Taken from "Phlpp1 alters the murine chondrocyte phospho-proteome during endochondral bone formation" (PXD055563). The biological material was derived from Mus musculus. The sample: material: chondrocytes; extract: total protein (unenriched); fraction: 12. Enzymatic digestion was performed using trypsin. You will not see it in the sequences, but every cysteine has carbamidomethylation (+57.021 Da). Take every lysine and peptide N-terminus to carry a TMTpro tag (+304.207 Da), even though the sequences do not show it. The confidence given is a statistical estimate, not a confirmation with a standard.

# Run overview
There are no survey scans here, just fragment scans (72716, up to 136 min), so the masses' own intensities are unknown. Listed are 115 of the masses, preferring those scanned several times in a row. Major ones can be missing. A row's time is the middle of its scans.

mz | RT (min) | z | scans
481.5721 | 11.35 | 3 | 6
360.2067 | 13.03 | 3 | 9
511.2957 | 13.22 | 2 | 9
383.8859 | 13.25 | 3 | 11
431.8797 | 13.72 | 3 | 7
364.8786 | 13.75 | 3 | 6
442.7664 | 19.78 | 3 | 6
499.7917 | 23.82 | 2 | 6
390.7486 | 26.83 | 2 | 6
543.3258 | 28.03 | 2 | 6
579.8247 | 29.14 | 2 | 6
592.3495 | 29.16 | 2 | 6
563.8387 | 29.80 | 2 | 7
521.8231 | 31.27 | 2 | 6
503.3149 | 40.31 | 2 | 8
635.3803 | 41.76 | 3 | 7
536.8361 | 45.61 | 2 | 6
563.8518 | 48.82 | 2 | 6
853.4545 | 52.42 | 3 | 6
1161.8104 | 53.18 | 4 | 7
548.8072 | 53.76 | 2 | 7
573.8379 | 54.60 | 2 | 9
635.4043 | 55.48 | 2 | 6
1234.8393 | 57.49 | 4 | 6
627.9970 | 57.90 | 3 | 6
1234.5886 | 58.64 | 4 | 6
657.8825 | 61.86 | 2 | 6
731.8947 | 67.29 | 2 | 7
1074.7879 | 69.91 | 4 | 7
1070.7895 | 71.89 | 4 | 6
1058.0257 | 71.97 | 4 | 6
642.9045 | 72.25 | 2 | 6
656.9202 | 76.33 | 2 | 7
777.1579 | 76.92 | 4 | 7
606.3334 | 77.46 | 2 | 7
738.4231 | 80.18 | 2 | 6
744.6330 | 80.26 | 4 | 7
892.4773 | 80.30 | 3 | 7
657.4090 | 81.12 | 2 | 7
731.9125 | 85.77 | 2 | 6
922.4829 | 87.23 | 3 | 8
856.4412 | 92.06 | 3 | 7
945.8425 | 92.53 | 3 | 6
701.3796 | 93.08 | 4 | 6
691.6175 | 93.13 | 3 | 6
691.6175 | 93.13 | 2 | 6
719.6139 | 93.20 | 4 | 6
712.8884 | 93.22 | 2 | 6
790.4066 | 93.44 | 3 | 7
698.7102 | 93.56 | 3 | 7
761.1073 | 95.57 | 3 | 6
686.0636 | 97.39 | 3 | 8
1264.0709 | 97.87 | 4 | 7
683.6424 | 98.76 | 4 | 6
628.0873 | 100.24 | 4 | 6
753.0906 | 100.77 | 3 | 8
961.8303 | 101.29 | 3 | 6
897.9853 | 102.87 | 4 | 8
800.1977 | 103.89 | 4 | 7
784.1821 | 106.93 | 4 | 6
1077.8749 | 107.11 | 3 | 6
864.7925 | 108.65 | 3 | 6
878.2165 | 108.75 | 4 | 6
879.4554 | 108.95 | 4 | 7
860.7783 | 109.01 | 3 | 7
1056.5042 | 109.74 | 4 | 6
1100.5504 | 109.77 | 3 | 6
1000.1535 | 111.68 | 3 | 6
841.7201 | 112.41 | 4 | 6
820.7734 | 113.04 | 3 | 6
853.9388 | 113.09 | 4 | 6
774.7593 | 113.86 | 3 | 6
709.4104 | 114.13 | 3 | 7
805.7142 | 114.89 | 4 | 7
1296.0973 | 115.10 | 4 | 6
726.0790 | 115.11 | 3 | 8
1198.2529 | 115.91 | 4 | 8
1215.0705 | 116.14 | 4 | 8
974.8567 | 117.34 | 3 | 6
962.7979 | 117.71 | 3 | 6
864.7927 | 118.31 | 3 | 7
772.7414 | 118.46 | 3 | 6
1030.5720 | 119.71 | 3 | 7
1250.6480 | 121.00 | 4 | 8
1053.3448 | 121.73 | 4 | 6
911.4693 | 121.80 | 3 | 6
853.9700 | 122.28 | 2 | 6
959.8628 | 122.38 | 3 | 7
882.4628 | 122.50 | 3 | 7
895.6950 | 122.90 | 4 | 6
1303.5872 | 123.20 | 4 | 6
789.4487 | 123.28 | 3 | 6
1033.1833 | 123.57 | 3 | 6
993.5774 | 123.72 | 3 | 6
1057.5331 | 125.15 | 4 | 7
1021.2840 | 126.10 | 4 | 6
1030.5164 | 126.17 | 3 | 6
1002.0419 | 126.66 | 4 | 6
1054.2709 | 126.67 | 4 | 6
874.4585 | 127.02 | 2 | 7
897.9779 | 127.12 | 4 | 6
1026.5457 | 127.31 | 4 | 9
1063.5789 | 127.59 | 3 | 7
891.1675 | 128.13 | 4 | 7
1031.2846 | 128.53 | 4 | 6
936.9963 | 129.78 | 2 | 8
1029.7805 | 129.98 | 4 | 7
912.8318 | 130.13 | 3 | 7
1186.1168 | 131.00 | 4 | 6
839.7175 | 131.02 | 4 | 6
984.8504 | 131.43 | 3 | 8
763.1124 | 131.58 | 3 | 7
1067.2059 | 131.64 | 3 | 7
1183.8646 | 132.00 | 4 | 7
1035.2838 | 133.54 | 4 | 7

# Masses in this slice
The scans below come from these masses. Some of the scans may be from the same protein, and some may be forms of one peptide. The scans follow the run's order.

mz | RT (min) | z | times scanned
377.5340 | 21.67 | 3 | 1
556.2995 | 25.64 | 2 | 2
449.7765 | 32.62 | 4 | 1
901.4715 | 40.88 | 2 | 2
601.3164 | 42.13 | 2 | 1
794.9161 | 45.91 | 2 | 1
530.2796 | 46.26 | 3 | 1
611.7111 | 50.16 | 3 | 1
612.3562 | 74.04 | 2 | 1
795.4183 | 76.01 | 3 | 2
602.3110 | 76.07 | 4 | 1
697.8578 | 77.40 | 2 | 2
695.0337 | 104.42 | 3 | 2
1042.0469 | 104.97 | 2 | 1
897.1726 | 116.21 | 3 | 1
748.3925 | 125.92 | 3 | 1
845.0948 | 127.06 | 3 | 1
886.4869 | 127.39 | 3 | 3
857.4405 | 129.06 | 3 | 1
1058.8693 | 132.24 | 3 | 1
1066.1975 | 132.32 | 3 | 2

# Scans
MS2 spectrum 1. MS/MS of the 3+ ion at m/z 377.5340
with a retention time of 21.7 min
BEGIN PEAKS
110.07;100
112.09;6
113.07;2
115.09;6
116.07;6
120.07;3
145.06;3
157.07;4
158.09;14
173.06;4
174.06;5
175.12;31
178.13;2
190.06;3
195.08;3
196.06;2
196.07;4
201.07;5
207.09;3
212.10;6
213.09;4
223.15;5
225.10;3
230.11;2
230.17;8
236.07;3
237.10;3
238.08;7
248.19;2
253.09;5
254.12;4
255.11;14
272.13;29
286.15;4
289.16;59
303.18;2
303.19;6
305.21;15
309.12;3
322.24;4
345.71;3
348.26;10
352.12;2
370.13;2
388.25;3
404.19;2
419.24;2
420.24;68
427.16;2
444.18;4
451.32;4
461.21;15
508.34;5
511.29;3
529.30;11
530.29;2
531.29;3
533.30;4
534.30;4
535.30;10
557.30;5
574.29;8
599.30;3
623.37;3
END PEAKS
Assigned peaks: 110.07: imm. H | 112.09: imm. R-NH3 | 145.06: internal GD-CO | 158.09: y1-NH3 | 173.06: internal GD | 175.12: y1 | 272.13: y2-NH3 | 289.16: y2 | 305.21: tag ion | 404.19: y3 | 420.24: b1 | 444.18: y4-NH3 | 461.21: y4 | 529.30: a2 | 557.30: b2 | 574.29: y5
Proposed sequence: DHLGDNR, probability 99%

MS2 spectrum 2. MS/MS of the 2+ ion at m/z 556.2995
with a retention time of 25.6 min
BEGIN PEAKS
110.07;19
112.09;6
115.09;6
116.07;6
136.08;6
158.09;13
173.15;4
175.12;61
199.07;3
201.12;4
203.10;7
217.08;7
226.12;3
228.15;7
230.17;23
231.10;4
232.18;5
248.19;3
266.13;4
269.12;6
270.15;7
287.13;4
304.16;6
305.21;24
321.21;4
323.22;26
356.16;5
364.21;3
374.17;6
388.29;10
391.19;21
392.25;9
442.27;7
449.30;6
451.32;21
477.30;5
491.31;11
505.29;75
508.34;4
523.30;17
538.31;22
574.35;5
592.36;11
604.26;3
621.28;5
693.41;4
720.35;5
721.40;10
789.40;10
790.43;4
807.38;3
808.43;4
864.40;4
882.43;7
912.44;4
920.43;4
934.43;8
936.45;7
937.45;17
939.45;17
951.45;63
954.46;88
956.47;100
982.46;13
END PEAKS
Assigned peaks: 112.09: imm. R-NH3 | 158.09: y1-NH3 | 175.12: y1 | 287.13: y2-NH3 | 304.16: y2 | 305.21: tag ion | 374.17: y3-NH3 | 391.19: y3 | 392.25: b1 | 491.31: b2 | 574.35: b3-H2O | 592.36: b3 | 604.26: y5-NH3 | 621.28: y5 | 693.41: a4 | 720.35: y6 | 721.40: b4 | 790.43: b5-H2O | 808.43: b5
Proposed sequence: SVTESER, probability 99%

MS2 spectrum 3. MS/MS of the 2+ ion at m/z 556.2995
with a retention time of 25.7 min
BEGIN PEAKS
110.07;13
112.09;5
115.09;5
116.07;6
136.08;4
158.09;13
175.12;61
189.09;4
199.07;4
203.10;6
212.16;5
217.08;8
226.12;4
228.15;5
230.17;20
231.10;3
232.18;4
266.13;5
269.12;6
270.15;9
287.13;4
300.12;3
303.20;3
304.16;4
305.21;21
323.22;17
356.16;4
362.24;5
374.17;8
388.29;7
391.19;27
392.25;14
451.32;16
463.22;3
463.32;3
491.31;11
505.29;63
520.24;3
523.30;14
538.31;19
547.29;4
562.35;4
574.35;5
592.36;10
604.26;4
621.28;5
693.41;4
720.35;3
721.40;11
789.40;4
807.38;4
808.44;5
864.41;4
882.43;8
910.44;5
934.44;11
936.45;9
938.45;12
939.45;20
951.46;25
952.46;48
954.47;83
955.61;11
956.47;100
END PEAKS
Same precursor as scan 2 and at about the same time. Recurring here: that scan's b3, b4, b5, y1, y2, y3, y5 and y6.
Assigned peaks: 112.09: imm. R-NH3 | 158.09: y1-NH3 | 175.12: y1 | 287.13: y2-NH3 | 304.16: y2 | 305.21: tag ion | 374.17: y3-NH3 | 391.19: y3 | 392.25: b1 | 463.32: a2 | 491.31: b2 | 520.24: y4 | 547.29: p-H2O^2 | 574.35: b3-H2O | 592.36: b3 | 604.26: y5-NH3 | 621.28: y5 | 693.41: a4 | 720.35: y6 | 721.40: b4 | 808.44: b5
Proposed sequence: SVTESER, probability 99%

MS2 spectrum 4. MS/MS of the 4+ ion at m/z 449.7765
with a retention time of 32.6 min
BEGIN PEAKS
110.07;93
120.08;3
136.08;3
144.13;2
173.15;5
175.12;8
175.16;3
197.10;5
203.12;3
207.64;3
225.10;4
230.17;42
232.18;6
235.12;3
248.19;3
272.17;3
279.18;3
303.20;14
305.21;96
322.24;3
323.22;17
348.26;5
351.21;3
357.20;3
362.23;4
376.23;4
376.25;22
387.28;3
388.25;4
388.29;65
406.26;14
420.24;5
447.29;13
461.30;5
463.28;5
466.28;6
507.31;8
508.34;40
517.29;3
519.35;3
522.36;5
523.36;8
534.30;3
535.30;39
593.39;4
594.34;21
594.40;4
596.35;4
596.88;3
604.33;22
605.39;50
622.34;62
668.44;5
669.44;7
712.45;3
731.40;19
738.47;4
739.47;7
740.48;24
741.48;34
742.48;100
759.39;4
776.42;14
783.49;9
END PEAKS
Assigned peaks: 110.07: imm. H | 303.20: y3^2 | 305.21: tag ion | 406.26: b1 | 507.31: a2 | 508.34: y2 | 517.29: b2-H2O | 519.35: y4^2 | 535.30: b2 | 594.34: a3 | 596.35: b5^2 | 604.33: b3-H2O | 605.39: y3 | 622.34: b3 | 731.40: a4 | 759.39: b4
Proposed sequence: TESHKPGK, probability 99%

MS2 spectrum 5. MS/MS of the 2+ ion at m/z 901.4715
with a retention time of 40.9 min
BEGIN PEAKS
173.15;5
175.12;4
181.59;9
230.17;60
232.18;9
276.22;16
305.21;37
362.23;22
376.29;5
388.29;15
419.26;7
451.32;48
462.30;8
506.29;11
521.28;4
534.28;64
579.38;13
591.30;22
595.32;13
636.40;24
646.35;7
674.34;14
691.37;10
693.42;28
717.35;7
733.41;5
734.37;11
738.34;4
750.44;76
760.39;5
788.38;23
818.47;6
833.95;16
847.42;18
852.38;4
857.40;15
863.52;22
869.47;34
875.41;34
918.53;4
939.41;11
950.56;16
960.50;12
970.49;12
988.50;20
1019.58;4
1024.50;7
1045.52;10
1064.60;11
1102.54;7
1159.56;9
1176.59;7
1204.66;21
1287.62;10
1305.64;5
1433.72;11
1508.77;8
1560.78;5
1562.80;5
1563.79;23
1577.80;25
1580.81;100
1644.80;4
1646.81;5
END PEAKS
Assigned peaks: 305.21: tag ion | 362.23: b1 | 419.26: b2 | 451.32: y1 | 506.29: a3 | 534.28: b3 | 579.38: y2 | 591.30: b4 | 636.40: y3 | 674.34: b5-CH4SO | 693.42: y4 | 733.41: y5-NH3 | 738.34: b5 | 750.44: y5 | 788.38: b6-CH4SO | 852.38: b6 | 863.52: y6 | 869.47: p-CH4SO^2 | 875.41: b7-CH4SO | 939.41: b7 | 950.56: y7 | 988.50: b8-CH4SO | 1045.52: b9-CH4SO | 1064.60: y8 | 1102.54: b10-CH4SO | 1159.56: b11-CH4SO | 1204.66: y10-CH4SO | 1287.62: b12-CH4SO
Proposed sequence: GGDGM(+15.99)NSIGGGQK, probability 99%

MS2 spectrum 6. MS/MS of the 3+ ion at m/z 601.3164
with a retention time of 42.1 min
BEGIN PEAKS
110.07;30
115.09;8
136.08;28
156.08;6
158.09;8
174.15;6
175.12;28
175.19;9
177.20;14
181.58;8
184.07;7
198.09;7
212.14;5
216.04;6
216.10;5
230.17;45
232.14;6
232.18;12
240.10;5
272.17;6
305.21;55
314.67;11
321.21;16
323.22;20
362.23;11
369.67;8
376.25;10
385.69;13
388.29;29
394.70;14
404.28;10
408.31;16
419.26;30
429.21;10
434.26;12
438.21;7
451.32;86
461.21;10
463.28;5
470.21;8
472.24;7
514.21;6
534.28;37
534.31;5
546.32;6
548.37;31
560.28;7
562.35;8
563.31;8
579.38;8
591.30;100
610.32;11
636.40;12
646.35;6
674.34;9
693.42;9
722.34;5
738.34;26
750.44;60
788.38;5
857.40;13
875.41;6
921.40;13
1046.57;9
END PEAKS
Same neutral mass as scan 5, at another charge. The peaks in common include that scan's b3, b4, b5, y1, y2, y3, y4 and y5.
Assigned peaks: 305.21: tag ion | 362.23: b1 | 419.26: b2 | 451.32: y1 | 534.28: b3 | 562.35: y2-NH3 | 563.31: a4 | 579.38: y2 | 591.30: b4 | 636.40: y3 | 674.34: b5-CH4SO | 693.42: y4 | 738.34: b5 | 750.44: y5 | 788.38: b6-CH4SO | 875.41: b7-CH4SO | 921.40: b7-H2O
Proposed sequence: GGDGM(+15.99)NSIGGGQK, probability 99%

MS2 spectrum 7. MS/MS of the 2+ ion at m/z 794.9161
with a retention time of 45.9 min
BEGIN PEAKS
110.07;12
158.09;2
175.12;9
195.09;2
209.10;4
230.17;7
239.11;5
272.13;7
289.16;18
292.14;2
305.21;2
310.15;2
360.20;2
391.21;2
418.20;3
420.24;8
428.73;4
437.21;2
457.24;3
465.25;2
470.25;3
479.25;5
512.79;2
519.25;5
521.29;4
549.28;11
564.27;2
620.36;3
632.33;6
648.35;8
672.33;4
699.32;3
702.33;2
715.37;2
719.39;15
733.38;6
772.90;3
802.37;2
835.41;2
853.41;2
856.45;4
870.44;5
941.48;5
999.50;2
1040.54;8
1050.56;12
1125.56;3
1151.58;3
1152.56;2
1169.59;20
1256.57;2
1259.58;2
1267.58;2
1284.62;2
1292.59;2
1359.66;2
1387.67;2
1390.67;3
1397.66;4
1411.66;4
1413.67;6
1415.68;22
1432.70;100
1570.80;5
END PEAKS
Assigned peaks: 110.07: imm. H | 158.09: y1-NH3 | 175.12: y1 | 209.10: internal AH | 239.11: internal HT | 272.13: y2-NH3 | 289.16: y2 | 292.14: internal AHT-H2O | 305.21: tag ion | 310.15: internal AHT | 418.20: y3 | 420.24: b1 | 428.73: b5^2 | 437.21: internal EVAH | 470.25: b6-H2O^2 | 479.25: b6^2 | 519.25: y4 | 521.29: a2 | 549.28: b2 | 620.36: a3 | 632.33: y5 | 648.35: b3 | 715.37: y6-H2O | 719.39: b4 | 733.38: y6 | 853.41: y7-NH3 | 856.45: b5 | 870.44: y7 | 941.48: y8 | 1040.54: y9 | 1151.58: y10-H2O | 1152.56: y10-NH3 | 1169.59: y10
Proposed sequence: DEVAHTLTENR, probability 99%

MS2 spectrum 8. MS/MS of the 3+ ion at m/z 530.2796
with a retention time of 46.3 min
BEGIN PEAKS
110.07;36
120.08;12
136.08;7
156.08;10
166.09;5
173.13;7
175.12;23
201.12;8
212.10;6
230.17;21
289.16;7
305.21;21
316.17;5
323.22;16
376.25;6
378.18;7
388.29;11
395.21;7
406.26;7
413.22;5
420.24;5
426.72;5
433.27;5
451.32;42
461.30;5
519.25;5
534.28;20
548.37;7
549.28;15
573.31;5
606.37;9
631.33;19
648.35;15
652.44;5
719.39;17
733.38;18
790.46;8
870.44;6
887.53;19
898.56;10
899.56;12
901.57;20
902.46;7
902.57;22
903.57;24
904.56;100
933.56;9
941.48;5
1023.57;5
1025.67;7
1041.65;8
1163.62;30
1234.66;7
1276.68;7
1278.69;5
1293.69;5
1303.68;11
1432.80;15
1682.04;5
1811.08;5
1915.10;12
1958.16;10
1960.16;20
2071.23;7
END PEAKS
Same neutral mass as scan 7, in a different charge state and at about the same time. Shared peaks include scan 7's b3, b4, y1, y2, y4, y6, y7 and y8.
Assigned peaks: 110.07: imm. H | 175.12: y1 | 289.16: y2 | 305.21: tag ion | 420.24: b1 | 426.72: y7-H2O^2 | 519.25: y4 | 549.28: b2 | 648.35: b3 | 719.39: b4 | 733.38: y6 | 870.44: y7 | 941.48: y8
Proposed sequence: DEVAHTLTENR, probability 99%

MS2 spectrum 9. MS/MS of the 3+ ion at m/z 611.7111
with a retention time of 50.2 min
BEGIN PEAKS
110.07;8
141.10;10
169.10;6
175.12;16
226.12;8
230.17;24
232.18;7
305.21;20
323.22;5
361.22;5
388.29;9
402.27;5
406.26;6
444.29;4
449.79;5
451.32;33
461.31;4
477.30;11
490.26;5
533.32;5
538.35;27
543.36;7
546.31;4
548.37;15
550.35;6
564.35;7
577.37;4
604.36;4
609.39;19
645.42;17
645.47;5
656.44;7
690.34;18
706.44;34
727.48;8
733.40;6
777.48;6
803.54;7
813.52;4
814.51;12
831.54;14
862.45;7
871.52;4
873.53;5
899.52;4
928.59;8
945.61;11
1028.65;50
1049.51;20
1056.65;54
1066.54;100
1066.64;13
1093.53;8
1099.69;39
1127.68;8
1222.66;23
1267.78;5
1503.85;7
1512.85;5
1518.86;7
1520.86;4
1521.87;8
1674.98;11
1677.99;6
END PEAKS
Assigned peaks: 305.21: tag ion | 451.32: y1 | 461.31: b1 | 538.35: y2 | 543.36: b2-NH3 | 564.35: b8^2 | 604.36: b9-NH3^2 | 609.39: y3 | 645.47: a3 | 656.44: b3-NH3 | 706.44: y4 | 727.48: b4-NH3 | 777.48: y5 | 803.54: a5 | 813.52: b5-H2O | 814.51: b5-NH3 | 831.54: b5 | 928.59: b6 | 1028.65: a7 | 1056.65: b7 | 1099.69: a8 | 1127.68: b8
Proposed sequence: RVIASPQAPASK, probability 99%

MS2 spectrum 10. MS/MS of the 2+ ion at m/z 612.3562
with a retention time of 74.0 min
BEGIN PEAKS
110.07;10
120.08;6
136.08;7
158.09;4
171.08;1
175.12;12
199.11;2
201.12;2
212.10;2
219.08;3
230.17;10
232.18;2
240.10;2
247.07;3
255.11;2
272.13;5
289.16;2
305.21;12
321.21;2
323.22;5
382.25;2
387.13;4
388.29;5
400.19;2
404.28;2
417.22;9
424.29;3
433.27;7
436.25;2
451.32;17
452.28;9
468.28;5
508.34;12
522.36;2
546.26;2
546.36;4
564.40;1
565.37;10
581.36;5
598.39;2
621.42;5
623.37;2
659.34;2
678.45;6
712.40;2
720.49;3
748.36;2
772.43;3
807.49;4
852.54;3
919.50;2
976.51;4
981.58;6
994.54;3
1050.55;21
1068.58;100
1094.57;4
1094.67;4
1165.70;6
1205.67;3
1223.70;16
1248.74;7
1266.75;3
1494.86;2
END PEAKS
Assigned peaks: 120.08: imm. F | 158.09: y1-NH3 | 175.12: y1 | 272.13: y2-NH3 | 289.16: y2 | 305.21: tag ion | 400.19: y3-NH3 | 417.22: y3 | 424.29: a1 | 452.28: b1 | 546.26: y4 | 565.37: b2 | 659.34: y5 | 678.45: b3 | 772.43: y6 | 807.49: b4 | 1223.70: p
Proposed sequence: FLIEQNR, probability 99%

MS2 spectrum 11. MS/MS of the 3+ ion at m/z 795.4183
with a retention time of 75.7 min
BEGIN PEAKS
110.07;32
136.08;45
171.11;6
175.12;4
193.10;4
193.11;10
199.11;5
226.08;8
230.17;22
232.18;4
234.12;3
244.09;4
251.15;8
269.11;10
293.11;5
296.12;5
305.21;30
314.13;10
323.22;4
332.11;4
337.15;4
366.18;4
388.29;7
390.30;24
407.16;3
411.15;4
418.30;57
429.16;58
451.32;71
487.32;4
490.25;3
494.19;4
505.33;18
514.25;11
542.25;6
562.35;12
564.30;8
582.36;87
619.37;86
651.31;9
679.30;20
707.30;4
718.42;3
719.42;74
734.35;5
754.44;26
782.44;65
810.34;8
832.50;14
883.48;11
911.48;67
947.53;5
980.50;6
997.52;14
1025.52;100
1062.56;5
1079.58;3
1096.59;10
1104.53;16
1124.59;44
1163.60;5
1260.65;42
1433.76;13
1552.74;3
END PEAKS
Assigned peaks: 110.07: imm. H | 136.08: imm. Y | 171.11: internal PT-CO | 199.11: internal PT | 226.08: internal EN-H2O | 244.09: internal EN | 251.15: internal IH | 269.11: internal HM | 293.11: internal YE | 296.12: internal PTD-H2O | 305.21: tag ion | 314.13: internal PTD | 332.11: internal TDD | 366.18: internal DIH | 390.30: a1 | 407.16: internal YEN | 418.30: b1 | 429.16: internal PTDD | 451.32: y1 | 487.32: b2-H2O | 505.33: b2 | 542.25: internal PTDDI | 562.35: b3 | 582.36: y2 | 619.37: b4 | 679.30: internal PTDDIH | 719.42: y3 | 754.44: a5 | 782.44: b5 | 832.50: y4 | 883.48: a6 | 911.48: b6 | 947.53: y5 | 997.52: a7 | 1025.52: b7 | 1062.56: y6 | 1096.59: a8 | 1124.59: b8 | 1163.60: y7 | 1260.65: y8 | 1552.74: b12
Proposed sequence: ISGGYENVPTDDIHMK, probability 99%

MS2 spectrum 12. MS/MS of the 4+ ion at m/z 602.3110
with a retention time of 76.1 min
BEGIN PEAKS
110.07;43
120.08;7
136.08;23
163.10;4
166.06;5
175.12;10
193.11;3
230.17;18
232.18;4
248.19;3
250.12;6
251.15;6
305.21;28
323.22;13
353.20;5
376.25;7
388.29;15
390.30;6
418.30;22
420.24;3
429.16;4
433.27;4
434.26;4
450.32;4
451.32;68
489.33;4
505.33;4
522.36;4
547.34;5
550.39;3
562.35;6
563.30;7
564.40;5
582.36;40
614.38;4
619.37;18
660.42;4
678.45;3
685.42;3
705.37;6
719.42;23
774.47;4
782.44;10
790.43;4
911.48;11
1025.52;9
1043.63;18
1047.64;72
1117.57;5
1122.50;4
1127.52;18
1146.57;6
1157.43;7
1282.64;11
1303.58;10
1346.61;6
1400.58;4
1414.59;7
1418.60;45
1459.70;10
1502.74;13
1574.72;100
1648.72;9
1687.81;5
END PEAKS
Compared with scan 11, this peptide measures about 21.98 Da heavier. Recurring here: scan 11's b3, b4, b5, b6, b7, y1, y2 and y3. Moved by the same mass: scan 11's b12 to 1574.72, y8 to 1282.64.
Assigned peaks: 110.07: imm. H | 136.08: imm. Y | 251.15: internal IH | 305.21: tag ion | 390.30: a1 | 418.30: b1 | 451.32: y1 | 505.33: b2 | 562.35: b3 | 582.36: y2 | 619.37: b4 | 719.42: y3 | 782.44: b5 | 911.48: b6 | 1025.52: b7 | 1282.64: y8 | 1459.70: b11 | 1574.72: b12 | 1687.81: b13
Proposed sequence: ISGGYENVPTDDIHMK plus a sodium ion in place of a proton (+21.982 Da), site not determined, probability 90%

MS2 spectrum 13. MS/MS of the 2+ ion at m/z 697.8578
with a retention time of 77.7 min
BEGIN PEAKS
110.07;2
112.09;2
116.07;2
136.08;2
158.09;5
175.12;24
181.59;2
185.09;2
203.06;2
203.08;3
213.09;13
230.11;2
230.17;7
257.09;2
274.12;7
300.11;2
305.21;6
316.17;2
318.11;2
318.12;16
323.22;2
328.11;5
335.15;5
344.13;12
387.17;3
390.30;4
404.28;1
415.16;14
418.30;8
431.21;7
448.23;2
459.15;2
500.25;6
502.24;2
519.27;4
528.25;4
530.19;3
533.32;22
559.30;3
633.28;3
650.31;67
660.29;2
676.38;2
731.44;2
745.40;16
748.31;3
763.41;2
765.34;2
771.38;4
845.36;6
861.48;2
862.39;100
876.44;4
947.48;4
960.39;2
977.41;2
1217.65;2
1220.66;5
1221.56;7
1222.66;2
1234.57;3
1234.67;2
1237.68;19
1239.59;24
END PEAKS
Assigned peaks: 112.09: imm. R-NH3 | 158.09: y1-NH3 | 175.12: y1 | 185.09: internal DP-CO | 203.08: internal MA | 213.09: internal DP | 305.21: tag ion | 316.17: internal MAL | 318.11: internal DMA | 318.12: y2-NH3 | 328.11: internal DPD | 335.15: y2 | 344.13: internal PDM | 390.30: a1 | 415.16: internal PDMA | 418.30: b1 | 431.21: y3-NH3 | 448.23: y3 | 459.15: internal DPDM | 502.24: y4-NH3 | 519.27: y4 | 528.25: internal PDMAL | 533.32: b2 | 633.28: y5-NH3 | 650.31: y5 | 745.40: b4 | 748.31: y6-NH3 | 765.34: y6 | 845.36: y7-NH3 | 862.39: y7 | 876.44: b5 | 947.48: b6 | 960.39: y8-NH3 | 977.41: y8
Proposed sequence: LDPDMALCR, probability 99%

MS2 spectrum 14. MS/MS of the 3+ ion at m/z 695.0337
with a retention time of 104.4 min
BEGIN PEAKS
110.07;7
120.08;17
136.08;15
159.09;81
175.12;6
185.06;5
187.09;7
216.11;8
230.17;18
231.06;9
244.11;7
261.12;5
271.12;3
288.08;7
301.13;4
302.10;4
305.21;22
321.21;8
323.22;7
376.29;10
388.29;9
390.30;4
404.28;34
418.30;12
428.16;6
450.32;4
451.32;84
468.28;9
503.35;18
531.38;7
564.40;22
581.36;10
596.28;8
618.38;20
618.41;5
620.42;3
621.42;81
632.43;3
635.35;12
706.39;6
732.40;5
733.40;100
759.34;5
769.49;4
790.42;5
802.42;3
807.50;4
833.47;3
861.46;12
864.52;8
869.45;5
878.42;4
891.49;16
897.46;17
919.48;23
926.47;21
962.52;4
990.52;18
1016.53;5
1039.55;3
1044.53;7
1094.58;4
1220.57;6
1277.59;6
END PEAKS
Assigned peaks: 120.08: imm. F | 136.08: imm. Y | 175.12: y1 | 305.21: tag ion | 468.28: b1 | 581.36: b2 | 635.35: y5 | 706.39: y6 | 869.45: y7 | 897.46: b6 | 926.47: y8 | 1016.53: a7 | 1039.55: y9 | 1044.53: b7
Proposed sequence: YLN(+0.98)SGGFIGYAPYISR, probability 85%

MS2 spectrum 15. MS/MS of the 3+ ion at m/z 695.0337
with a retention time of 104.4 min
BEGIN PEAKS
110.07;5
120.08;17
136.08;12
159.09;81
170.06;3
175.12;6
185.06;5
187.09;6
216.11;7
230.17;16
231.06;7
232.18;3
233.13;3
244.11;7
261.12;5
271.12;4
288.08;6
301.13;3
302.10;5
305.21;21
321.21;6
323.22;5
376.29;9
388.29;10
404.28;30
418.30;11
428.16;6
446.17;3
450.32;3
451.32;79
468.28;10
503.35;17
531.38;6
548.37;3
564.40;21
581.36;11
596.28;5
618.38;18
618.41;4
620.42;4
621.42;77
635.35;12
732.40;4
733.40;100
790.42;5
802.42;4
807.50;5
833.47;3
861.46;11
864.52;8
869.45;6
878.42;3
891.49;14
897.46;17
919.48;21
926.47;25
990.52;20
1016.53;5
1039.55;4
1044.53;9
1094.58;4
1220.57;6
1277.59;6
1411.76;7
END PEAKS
Same precursor as scan 14 and at about the same time. Recurring here: that scan's b2, b6, b7, y1, y5, y7, y8 and y9.
Assigned peaks: 120.08: imm. F | 136.08: imm. Y | 175.12: y1 | 305.21: tag ion | 468.28: b1 | 581.36: b2 | 635.35: y5 | 869.45: y7 | 897.46: b6 | 926.47: y8 | 1016.53: a7 | 1039.55: y9 | 1044.53: b7
Proposed sequence: YLN(+0.98)SGGFIGYAPYISR, probability 80%

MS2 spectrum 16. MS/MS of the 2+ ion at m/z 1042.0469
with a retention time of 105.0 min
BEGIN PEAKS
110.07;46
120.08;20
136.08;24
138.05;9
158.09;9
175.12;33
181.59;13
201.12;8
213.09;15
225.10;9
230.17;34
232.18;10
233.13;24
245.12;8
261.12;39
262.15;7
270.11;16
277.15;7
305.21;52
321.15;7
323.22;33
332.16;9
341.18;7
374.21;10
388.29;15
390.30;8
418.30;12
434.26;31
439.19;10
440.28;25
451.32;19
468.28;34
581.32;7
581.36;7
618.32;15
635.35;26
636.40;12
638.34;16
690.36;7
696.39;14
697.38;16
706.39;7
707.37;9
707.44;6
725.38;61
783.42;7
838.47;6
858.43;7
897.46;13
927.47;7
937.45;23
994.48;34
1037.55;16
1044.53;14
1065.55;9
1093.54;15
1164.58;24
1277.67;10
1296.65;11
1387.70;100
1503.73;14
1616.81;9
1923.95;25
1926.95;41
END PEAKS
Same neutral mass as scan 14, at another charge. Recurring here: scan 14's b1, b2, b6, b7, y1, y5 and y6.
Assigned peaks: 120.08: imm. F | 136.08: imm. Y | 158.09: y1-NH3 | 175.12: y1 | 245.12: y2-NH3 | 262.15: y2 | 305.21: tag ion | 332.16: internal YAP | 374.21: internal PYI | 440.28: a1 | 468.28: b1 | 581.36: b2 | 618.32: y5-NH3 | 635.35: y5 | 696.39: b3 | 706.39: y6 | 783.42: b4 | 897.46: b6 | 1044.53: b7 | 1387.70: y13
Proposed sequence: YLN(+0.98)SGGFIGYAPYISR, probability 99%

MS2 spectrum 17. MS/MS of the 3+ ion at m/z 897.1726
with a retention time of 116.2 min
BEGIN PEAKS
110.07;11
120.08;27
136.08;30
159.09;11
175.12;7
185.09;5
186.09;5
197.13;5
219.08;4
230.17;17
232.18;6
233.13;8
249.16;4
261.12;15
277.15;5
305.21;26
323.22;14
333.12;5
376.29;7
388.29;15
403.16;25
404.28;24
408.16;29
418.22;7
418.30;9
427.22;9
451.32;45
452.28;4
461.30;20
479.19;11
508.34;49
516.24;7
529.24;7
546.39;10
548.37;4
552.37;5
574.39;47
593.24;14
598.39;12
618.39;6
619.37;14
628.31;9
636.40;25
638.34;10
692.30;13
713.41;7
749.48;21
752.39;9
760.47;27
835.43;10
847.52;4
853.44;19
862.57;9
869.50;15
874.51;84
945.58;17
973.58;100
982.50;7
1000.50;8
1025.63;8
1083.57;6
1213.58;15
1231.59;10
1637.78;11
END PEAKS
Assigned peaks: 136.08: imm. Y | 159.09: imm. W | 186.09: internal AN | 197.13: internal VP | 219.08: internal M(+15.99)A | 233.13: internal PY-CO | 249.16: internal YL-CO | 261.12: internal PY | 277.15: internal YL | 305.21: tag ion | 333.12: internal M(+15.99)AN | 376.29: a1 | 404.28: b1 | 408.16: internal PYM(+15.99) | 451.32: y1 | 461.30: b2 | 479.19: internal PYM(+15.99)A | 508.34: y2 | 546.39: a3 | 574.39: b3 | 593.24: internal PYM(+15.99)AN | 618.39: y3-H2O | 619.37: y3-NH3 | 636.40: y3 | 692.30: internal PYM(+15.99)ANV | 749.48: y4 | 760.47: b4 | 862.57: y5 | 874.51: b5 | 945.58: a6 | 973.58: b6 | 1025.63: y6
Proposed sequence: VGIWNVPYM(+15.99)ANVYLIQGK, probability 99%

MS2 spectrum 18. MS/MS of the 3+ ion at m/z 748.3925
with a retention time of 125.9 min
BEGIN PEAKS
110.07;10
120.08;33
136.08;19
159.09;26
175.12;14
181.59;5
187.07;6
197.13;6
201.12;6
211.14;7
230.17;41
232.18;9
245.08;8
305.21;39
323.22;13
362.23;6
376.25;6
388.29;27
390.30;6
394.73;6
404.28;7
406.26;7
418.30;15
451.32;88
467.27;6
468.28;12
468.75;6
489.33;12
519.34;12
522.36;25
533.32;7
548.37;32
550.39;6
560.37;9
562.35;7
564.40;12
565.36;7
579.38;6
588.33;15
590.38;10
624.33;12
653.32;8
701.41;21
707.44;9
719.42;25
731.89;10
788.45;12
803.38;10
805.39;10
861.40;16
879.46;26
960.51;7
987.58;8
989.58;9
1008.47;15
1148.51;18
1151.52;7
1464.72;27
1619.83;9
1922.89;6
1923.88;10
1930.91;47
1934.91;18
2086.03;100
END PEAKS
Assigned peaks: 120.08: imm. F | 305.21: tag ion | 362.23: b1 | 451.32: y1 | 565.36: y2 | 624.33: b3 | 960.51: y5 | 1619.83: y11
Proposed sequence: GFDVFNALDLMENK + a sodium ion in place of a proton (+21.982 Da) (site open), probability 35%

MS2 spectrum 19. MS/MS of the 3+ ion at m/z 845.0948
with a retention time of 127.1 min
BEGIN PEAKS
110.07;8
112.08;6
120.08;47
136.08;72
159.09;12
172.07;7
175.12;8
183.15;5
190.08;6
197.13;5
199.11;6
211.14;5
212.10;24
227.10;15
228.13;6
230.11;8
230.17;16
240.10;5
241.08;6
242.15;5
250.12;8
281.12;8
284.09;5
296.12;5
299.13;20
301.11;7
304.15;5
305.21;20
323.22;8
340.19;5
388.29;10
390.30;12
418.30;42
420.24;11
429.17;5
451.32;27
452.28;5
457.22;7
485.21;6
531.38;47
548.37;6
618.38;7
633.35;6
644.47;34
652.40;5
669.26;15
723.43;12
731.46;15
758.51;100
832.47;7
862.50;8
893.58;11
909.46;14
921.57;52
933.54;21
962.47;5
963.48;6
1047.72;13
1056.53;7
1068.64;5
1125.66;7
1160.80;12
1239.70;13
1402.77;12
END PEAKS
Assigned peaks: 120.08: imm. F | 136.08: imm. Y | 159.09: imm. W | 172.07: y2-H2O | 190.08: y2 | 197.13: internal VP | 212.10: internal PN | 228.13: internal LN | 230.11: internal TQ | 281.12: internal PNS-H2O | 299.13: internal PNS | 301.11: y3-H2O | 305.21: tag ion | 390.30: a1 | 418.30: b1 | 429.17: y4-H2O | 485.21: internal PNSW | 531.38: b2 | 644.47: b3 | 758.51: b4 | 893.58: a5 | 921.57: b5 | 1068.64: b6 | 1125.66: b7 | 1239.70: b8 | 1402.77: b9
Proposed sequence: ILLNYFGNYVPNSWTQENG, probability 99%

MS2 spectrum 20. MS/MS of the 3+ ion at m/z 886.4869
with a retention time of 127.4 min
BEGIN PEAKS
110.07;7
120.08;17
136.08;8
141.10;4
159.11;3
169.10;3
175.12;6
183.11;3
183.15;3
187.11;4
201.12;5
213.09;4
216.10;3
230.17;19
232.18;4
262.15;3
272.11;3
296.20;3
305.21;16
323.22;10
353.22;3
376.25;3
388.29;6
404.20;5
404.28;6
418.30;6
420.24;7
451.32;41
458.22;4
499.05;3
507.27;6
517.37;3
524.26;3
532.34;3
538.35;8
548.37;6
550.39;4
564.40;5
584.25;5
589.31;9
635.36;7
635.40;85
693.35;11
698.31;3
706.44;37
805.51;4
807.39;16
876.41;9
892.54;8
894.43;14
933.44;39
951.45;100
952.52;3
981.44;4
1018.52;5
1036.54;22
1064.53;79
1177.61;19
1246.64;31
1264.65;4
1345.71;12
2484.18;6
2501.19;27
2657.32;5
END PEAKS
Assigned peaks: 141.10: internal AP-CO | 159.11: internal SV-CO | 169.10: internal AP | 183.11: internal IS-H2O | 187.11: internal SV | 201.12: internal IS | 305.21: tag ion | 420.24: b1 | 451.32: y1 | 507.27: b2 | 538.35: y2 | 635.40: y3 | 693.35: b3 | 706.44: y4 | 805.51: y5 | 807.39: b4 | 876.41: b5-H2O | 892.54: y6 | 894.43: b5 | 933.44: b6-H2O | 951.45: b6 | 1036.54: a7 | 1064.53: b7 | 1177.61: b8 | 1246.64: b9-H2O | 1264.65: b9 | 1345.71: b10-H2O
Proposed sequence: DSWNSGIISVMSALSVAPSK, probability 99%

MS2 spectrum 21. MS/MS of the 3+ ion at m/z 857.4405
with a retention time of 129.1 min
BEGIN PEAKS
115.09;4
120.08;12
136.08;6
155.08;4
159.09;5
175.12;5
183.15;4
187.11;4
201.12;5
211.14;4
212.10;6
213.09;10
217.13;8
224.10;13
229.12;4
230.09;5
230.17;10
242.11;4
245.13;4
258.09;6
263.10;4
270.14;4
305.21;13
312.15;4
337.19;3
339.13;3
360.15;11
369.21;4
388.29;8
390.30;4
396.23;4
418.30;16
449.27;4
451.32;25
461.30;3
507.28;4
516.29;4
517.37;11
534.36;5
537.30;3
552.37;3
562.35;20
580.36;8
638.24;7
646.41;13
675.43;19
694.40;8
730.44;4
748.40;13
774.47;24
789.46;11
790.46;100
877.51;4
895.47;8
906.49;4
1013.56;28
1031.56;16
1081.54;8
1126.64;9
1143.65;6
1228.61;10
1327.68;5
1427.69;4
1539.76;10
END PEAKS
Assigned peaks: 120.08: imm. F | 159.09: imm. W | 175.12: y1 | 305.21: tag ion | 312.15: internal PDV | 390.30: a1 | 418.30: b1 | 517.37: b2 | 646.41: b3 | 748.40: y6 | 774.47: b4 | 895.47: y7 | 1081.54: y8 | 1228.61: y9 | 1327.68: y10 | 1539.76: y12
Proposed sequence: IVEQPCPDVFWFPIFSER, probability 99%

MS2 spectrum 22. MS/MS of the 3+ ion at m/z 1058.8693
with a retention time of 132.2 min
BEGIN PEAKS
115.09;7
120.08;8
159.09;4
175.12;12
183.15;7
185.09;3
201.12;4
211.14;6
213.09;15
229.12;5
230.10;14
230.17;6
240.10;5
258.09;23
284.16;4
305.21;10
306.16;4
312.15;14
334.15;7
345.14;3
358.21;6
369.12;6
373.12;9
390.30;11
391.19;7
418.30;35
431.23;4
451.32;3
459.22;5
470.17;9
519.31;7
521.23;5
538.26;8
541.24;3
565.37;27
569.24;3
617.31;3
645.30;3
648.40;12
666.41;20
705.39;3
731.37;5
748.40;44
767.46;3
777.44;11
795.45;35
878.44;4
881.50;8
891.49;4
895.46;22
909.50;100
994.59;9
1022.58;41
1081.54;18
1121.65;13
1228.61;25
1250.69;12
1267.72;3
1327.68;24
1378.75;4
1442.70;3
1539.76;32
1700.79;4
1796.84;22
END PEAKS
Relative to scan 21, the neutral mass is about 604.29 Da heavier. The peaks in common include that scan's b1, y1, y6, y7, y8, y9, y10 and y12. Shifted by that mass: that scan's b2 to 1121.65 (b7 here), b3 to 1250.69 (b8 here), b4 to 1378.75 (b9 here).
Assigned peaks: 120.08: imm. F | 159.09: imm. W | 175.12: y1 | 183.15: internal PI-CO | 185.09: internal PD-CO | 201.12: internal VE-CO | 211.14: internal PI | 213.09: internal PD | 229.12: internal VE | 230.10: internal PC-CO | 258.09: internal PC | 305.21: tag ion | 306.16: internal FW-CO | 312.15: internal PDV | 334.15: internal FW | 345.14: internal TEN | 358.21: internal FPI | 373.12: internal CPD | 390.30: a1 | 391.19: y3 | 418.30: b1 | 459.22: internal PDVF | 470.17: internal PCPD | 521.23: y4-NH3 | 538.26: y4 | 565.37: b2 | 569.24: internal PCPDV | 645.30: internal PDVFW | 648.40: b3-H2O | 666.41: b3 | 731.37: y6-NH3 | 748.40: y6 | 767.46: a4 | 777.44: b4-H2O | 795.45: b4 | 878.44: y7-NH3 | 881.50: a5 | 891.49: b5-H2O | 895.46: y7 | 909.50: b5 | 994.59: a6 | 1022.58: b6 | 1081.54: y8 | 1121.65: b7 | 1228.61: y9 | 1250.69: b8 | 1327.68: y10 | 1378.75: b9 | 1442.70: y11 | 1539.76: y12 | 1796.84: y14
Proposed sequence: IFTENIVEQPCPDVFWFPIFSER, probability 99%

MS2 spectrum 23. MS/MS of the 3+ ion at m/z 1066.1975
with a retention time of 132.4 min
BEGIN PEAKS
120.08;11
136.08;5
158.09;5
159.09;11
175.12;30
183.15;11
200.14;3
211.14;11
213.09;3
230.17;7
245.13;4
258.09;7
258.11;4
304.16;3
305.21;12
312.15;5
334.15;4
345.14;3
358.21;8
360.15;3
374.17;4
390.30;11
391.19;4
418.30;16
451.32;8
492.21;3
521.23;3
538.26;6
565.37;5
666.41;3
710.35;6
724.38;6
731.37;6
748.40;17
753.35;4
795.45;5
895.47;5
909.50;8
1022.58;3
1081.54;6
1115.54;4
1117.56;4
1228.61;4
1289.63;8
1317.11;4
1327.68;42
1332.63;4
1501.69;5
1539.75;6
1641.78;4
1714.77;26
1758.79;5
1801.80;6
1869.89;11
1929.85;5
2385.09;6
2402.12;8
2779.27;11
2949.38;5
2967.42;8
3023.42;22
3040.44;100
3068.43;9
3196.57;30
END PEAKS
Against scan 22, the neutral mass is about 21.98 Da heavier. The peaks in common include scan 22's y3, y4, y6, y7, y8, y9, y10 and y12.
Assigned peaks: 120.08: imm. F | 158.09: y1-NH3 | 159.09: imm. W | 175.12: y1 | 183.15: internal PI-CO | 211.14: internal PI | 213.09: internal PD | 245.13: internal FP | 258.09: internal PC | 304.16: y2 | 305.21: tag ion | 312.15: internal PDV | 334.15: internal FW | 345.14: internal TEN | 358.21: internal FPI | 374.17: y3-NH3 | 390.30: a1 | 391.19: y3 | 418.30: b1 | 492.21: internal FTEN | 521.23: y4-NH3 | 538.26: y4 | 565.37: b2 | 666.41: b3 | 731.37: y6-NH3 | 748.40: y6 | 795.45: b4 | 895.47: y7 | 909.50: b5 | 1022.58: b6 | 1081.54: y8 | 1228.61: y9 | 1327.68: y10 | 1539.75: y12 | 1869.89: b13 | 2385.09: y19-NH3 | 2402.12: y19 | 2779.27: y22 | 3196.57: p
Proposed sequence: IFTENIVEQPCPDVFWFPIFSER + a sodium ion in place of a proton (+21.982 Da) (site open), probability 90%

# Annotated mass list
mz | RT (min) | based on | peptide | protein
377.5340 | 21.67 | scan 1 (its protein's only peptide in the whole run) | DHLGDNR | Grwd1 (rests on one peptide)
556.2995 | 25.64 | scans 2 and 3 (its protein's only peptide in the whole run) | SVTESER | Cep350 (rests on one peptide)
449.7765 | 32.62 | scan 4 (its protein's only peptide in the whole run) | TESHKPGK | H2ac21 (rests on one peptide)
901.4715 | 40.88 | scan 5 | GGDGM(+15.99)NSIGGGQK | Plod2
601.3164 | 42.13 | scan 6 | GGDGM(+15.99)NSIGGGQK | Plod2
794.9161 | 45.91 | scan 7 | DEVAHTLTENR | Akt1
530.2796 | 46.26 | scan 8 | DEVAHTLTENR | Akt1
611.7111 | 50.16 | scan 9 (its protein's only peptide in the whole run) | RVIASPQAPASK | Ccdc86 (rests on one peptide)
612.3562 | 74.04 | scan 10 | FLIEQNR | Plod2
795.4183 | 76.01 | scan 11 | ISGGYENVPTDDIHMK | Plod2
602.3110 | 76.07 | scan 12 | ISGGYENVPTDDIHMK with a sodium ion in place of a proton (+21.982 Da); the site is not settled | Plod2
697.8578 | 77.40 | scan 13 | LDPDMALCR | Plod2
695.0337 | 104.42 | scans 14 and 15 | YLN(+0.98)SGGFIGYAPYISR | Plod2
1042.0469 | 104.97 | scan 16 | YLN(+0.98)SGGFIGYAPYISR | Plod2
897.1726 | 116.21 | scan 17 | VGIWNVPYM(+15.99)ANVYLIQGK | Plod2
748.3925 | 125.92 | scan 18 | GFDVFNALDLMENK with a sodium ion in place of a proton (+21.982 Da) (unlocalised) (only a guess) | Nmt1 (or a close relative), if the peptide is right
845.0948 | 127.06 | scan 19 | ILLNYFGNYVPNSWTQENG | Plod2
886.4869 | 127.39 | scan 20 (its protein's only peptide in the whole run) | DSWNSGIISVMSALSVAPSK | Micos13 (rests on one peptide)
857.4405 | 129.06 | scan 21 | IVEQPCPDVFWFPIFSER | Plod2
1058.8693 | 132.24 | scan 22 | IFTENIVEQPCPDVFWFPIFSER | Plod2
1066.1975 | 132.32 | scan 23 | IFTENIVEQPCPDVFWFPIFSER with a sodium ion in place of a proton (+21.982 Da) (unlocalised) | Plod2

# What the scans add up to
- Scans 5, 6, 10, 11, 12, 13, 14, 16, 17, 19, 21, 22 and 23: 9 peptides of Procollagen-lysine,2-oxoglutarate 5-dioxygenase 2 (Plod2, Q9R0B9). These scans cover residues 77-89, 163-178, 260-278, 405-411, 453-470, 487-495, 552-574 and 599-614 of its 737 residues. Scan 15 may belong here too.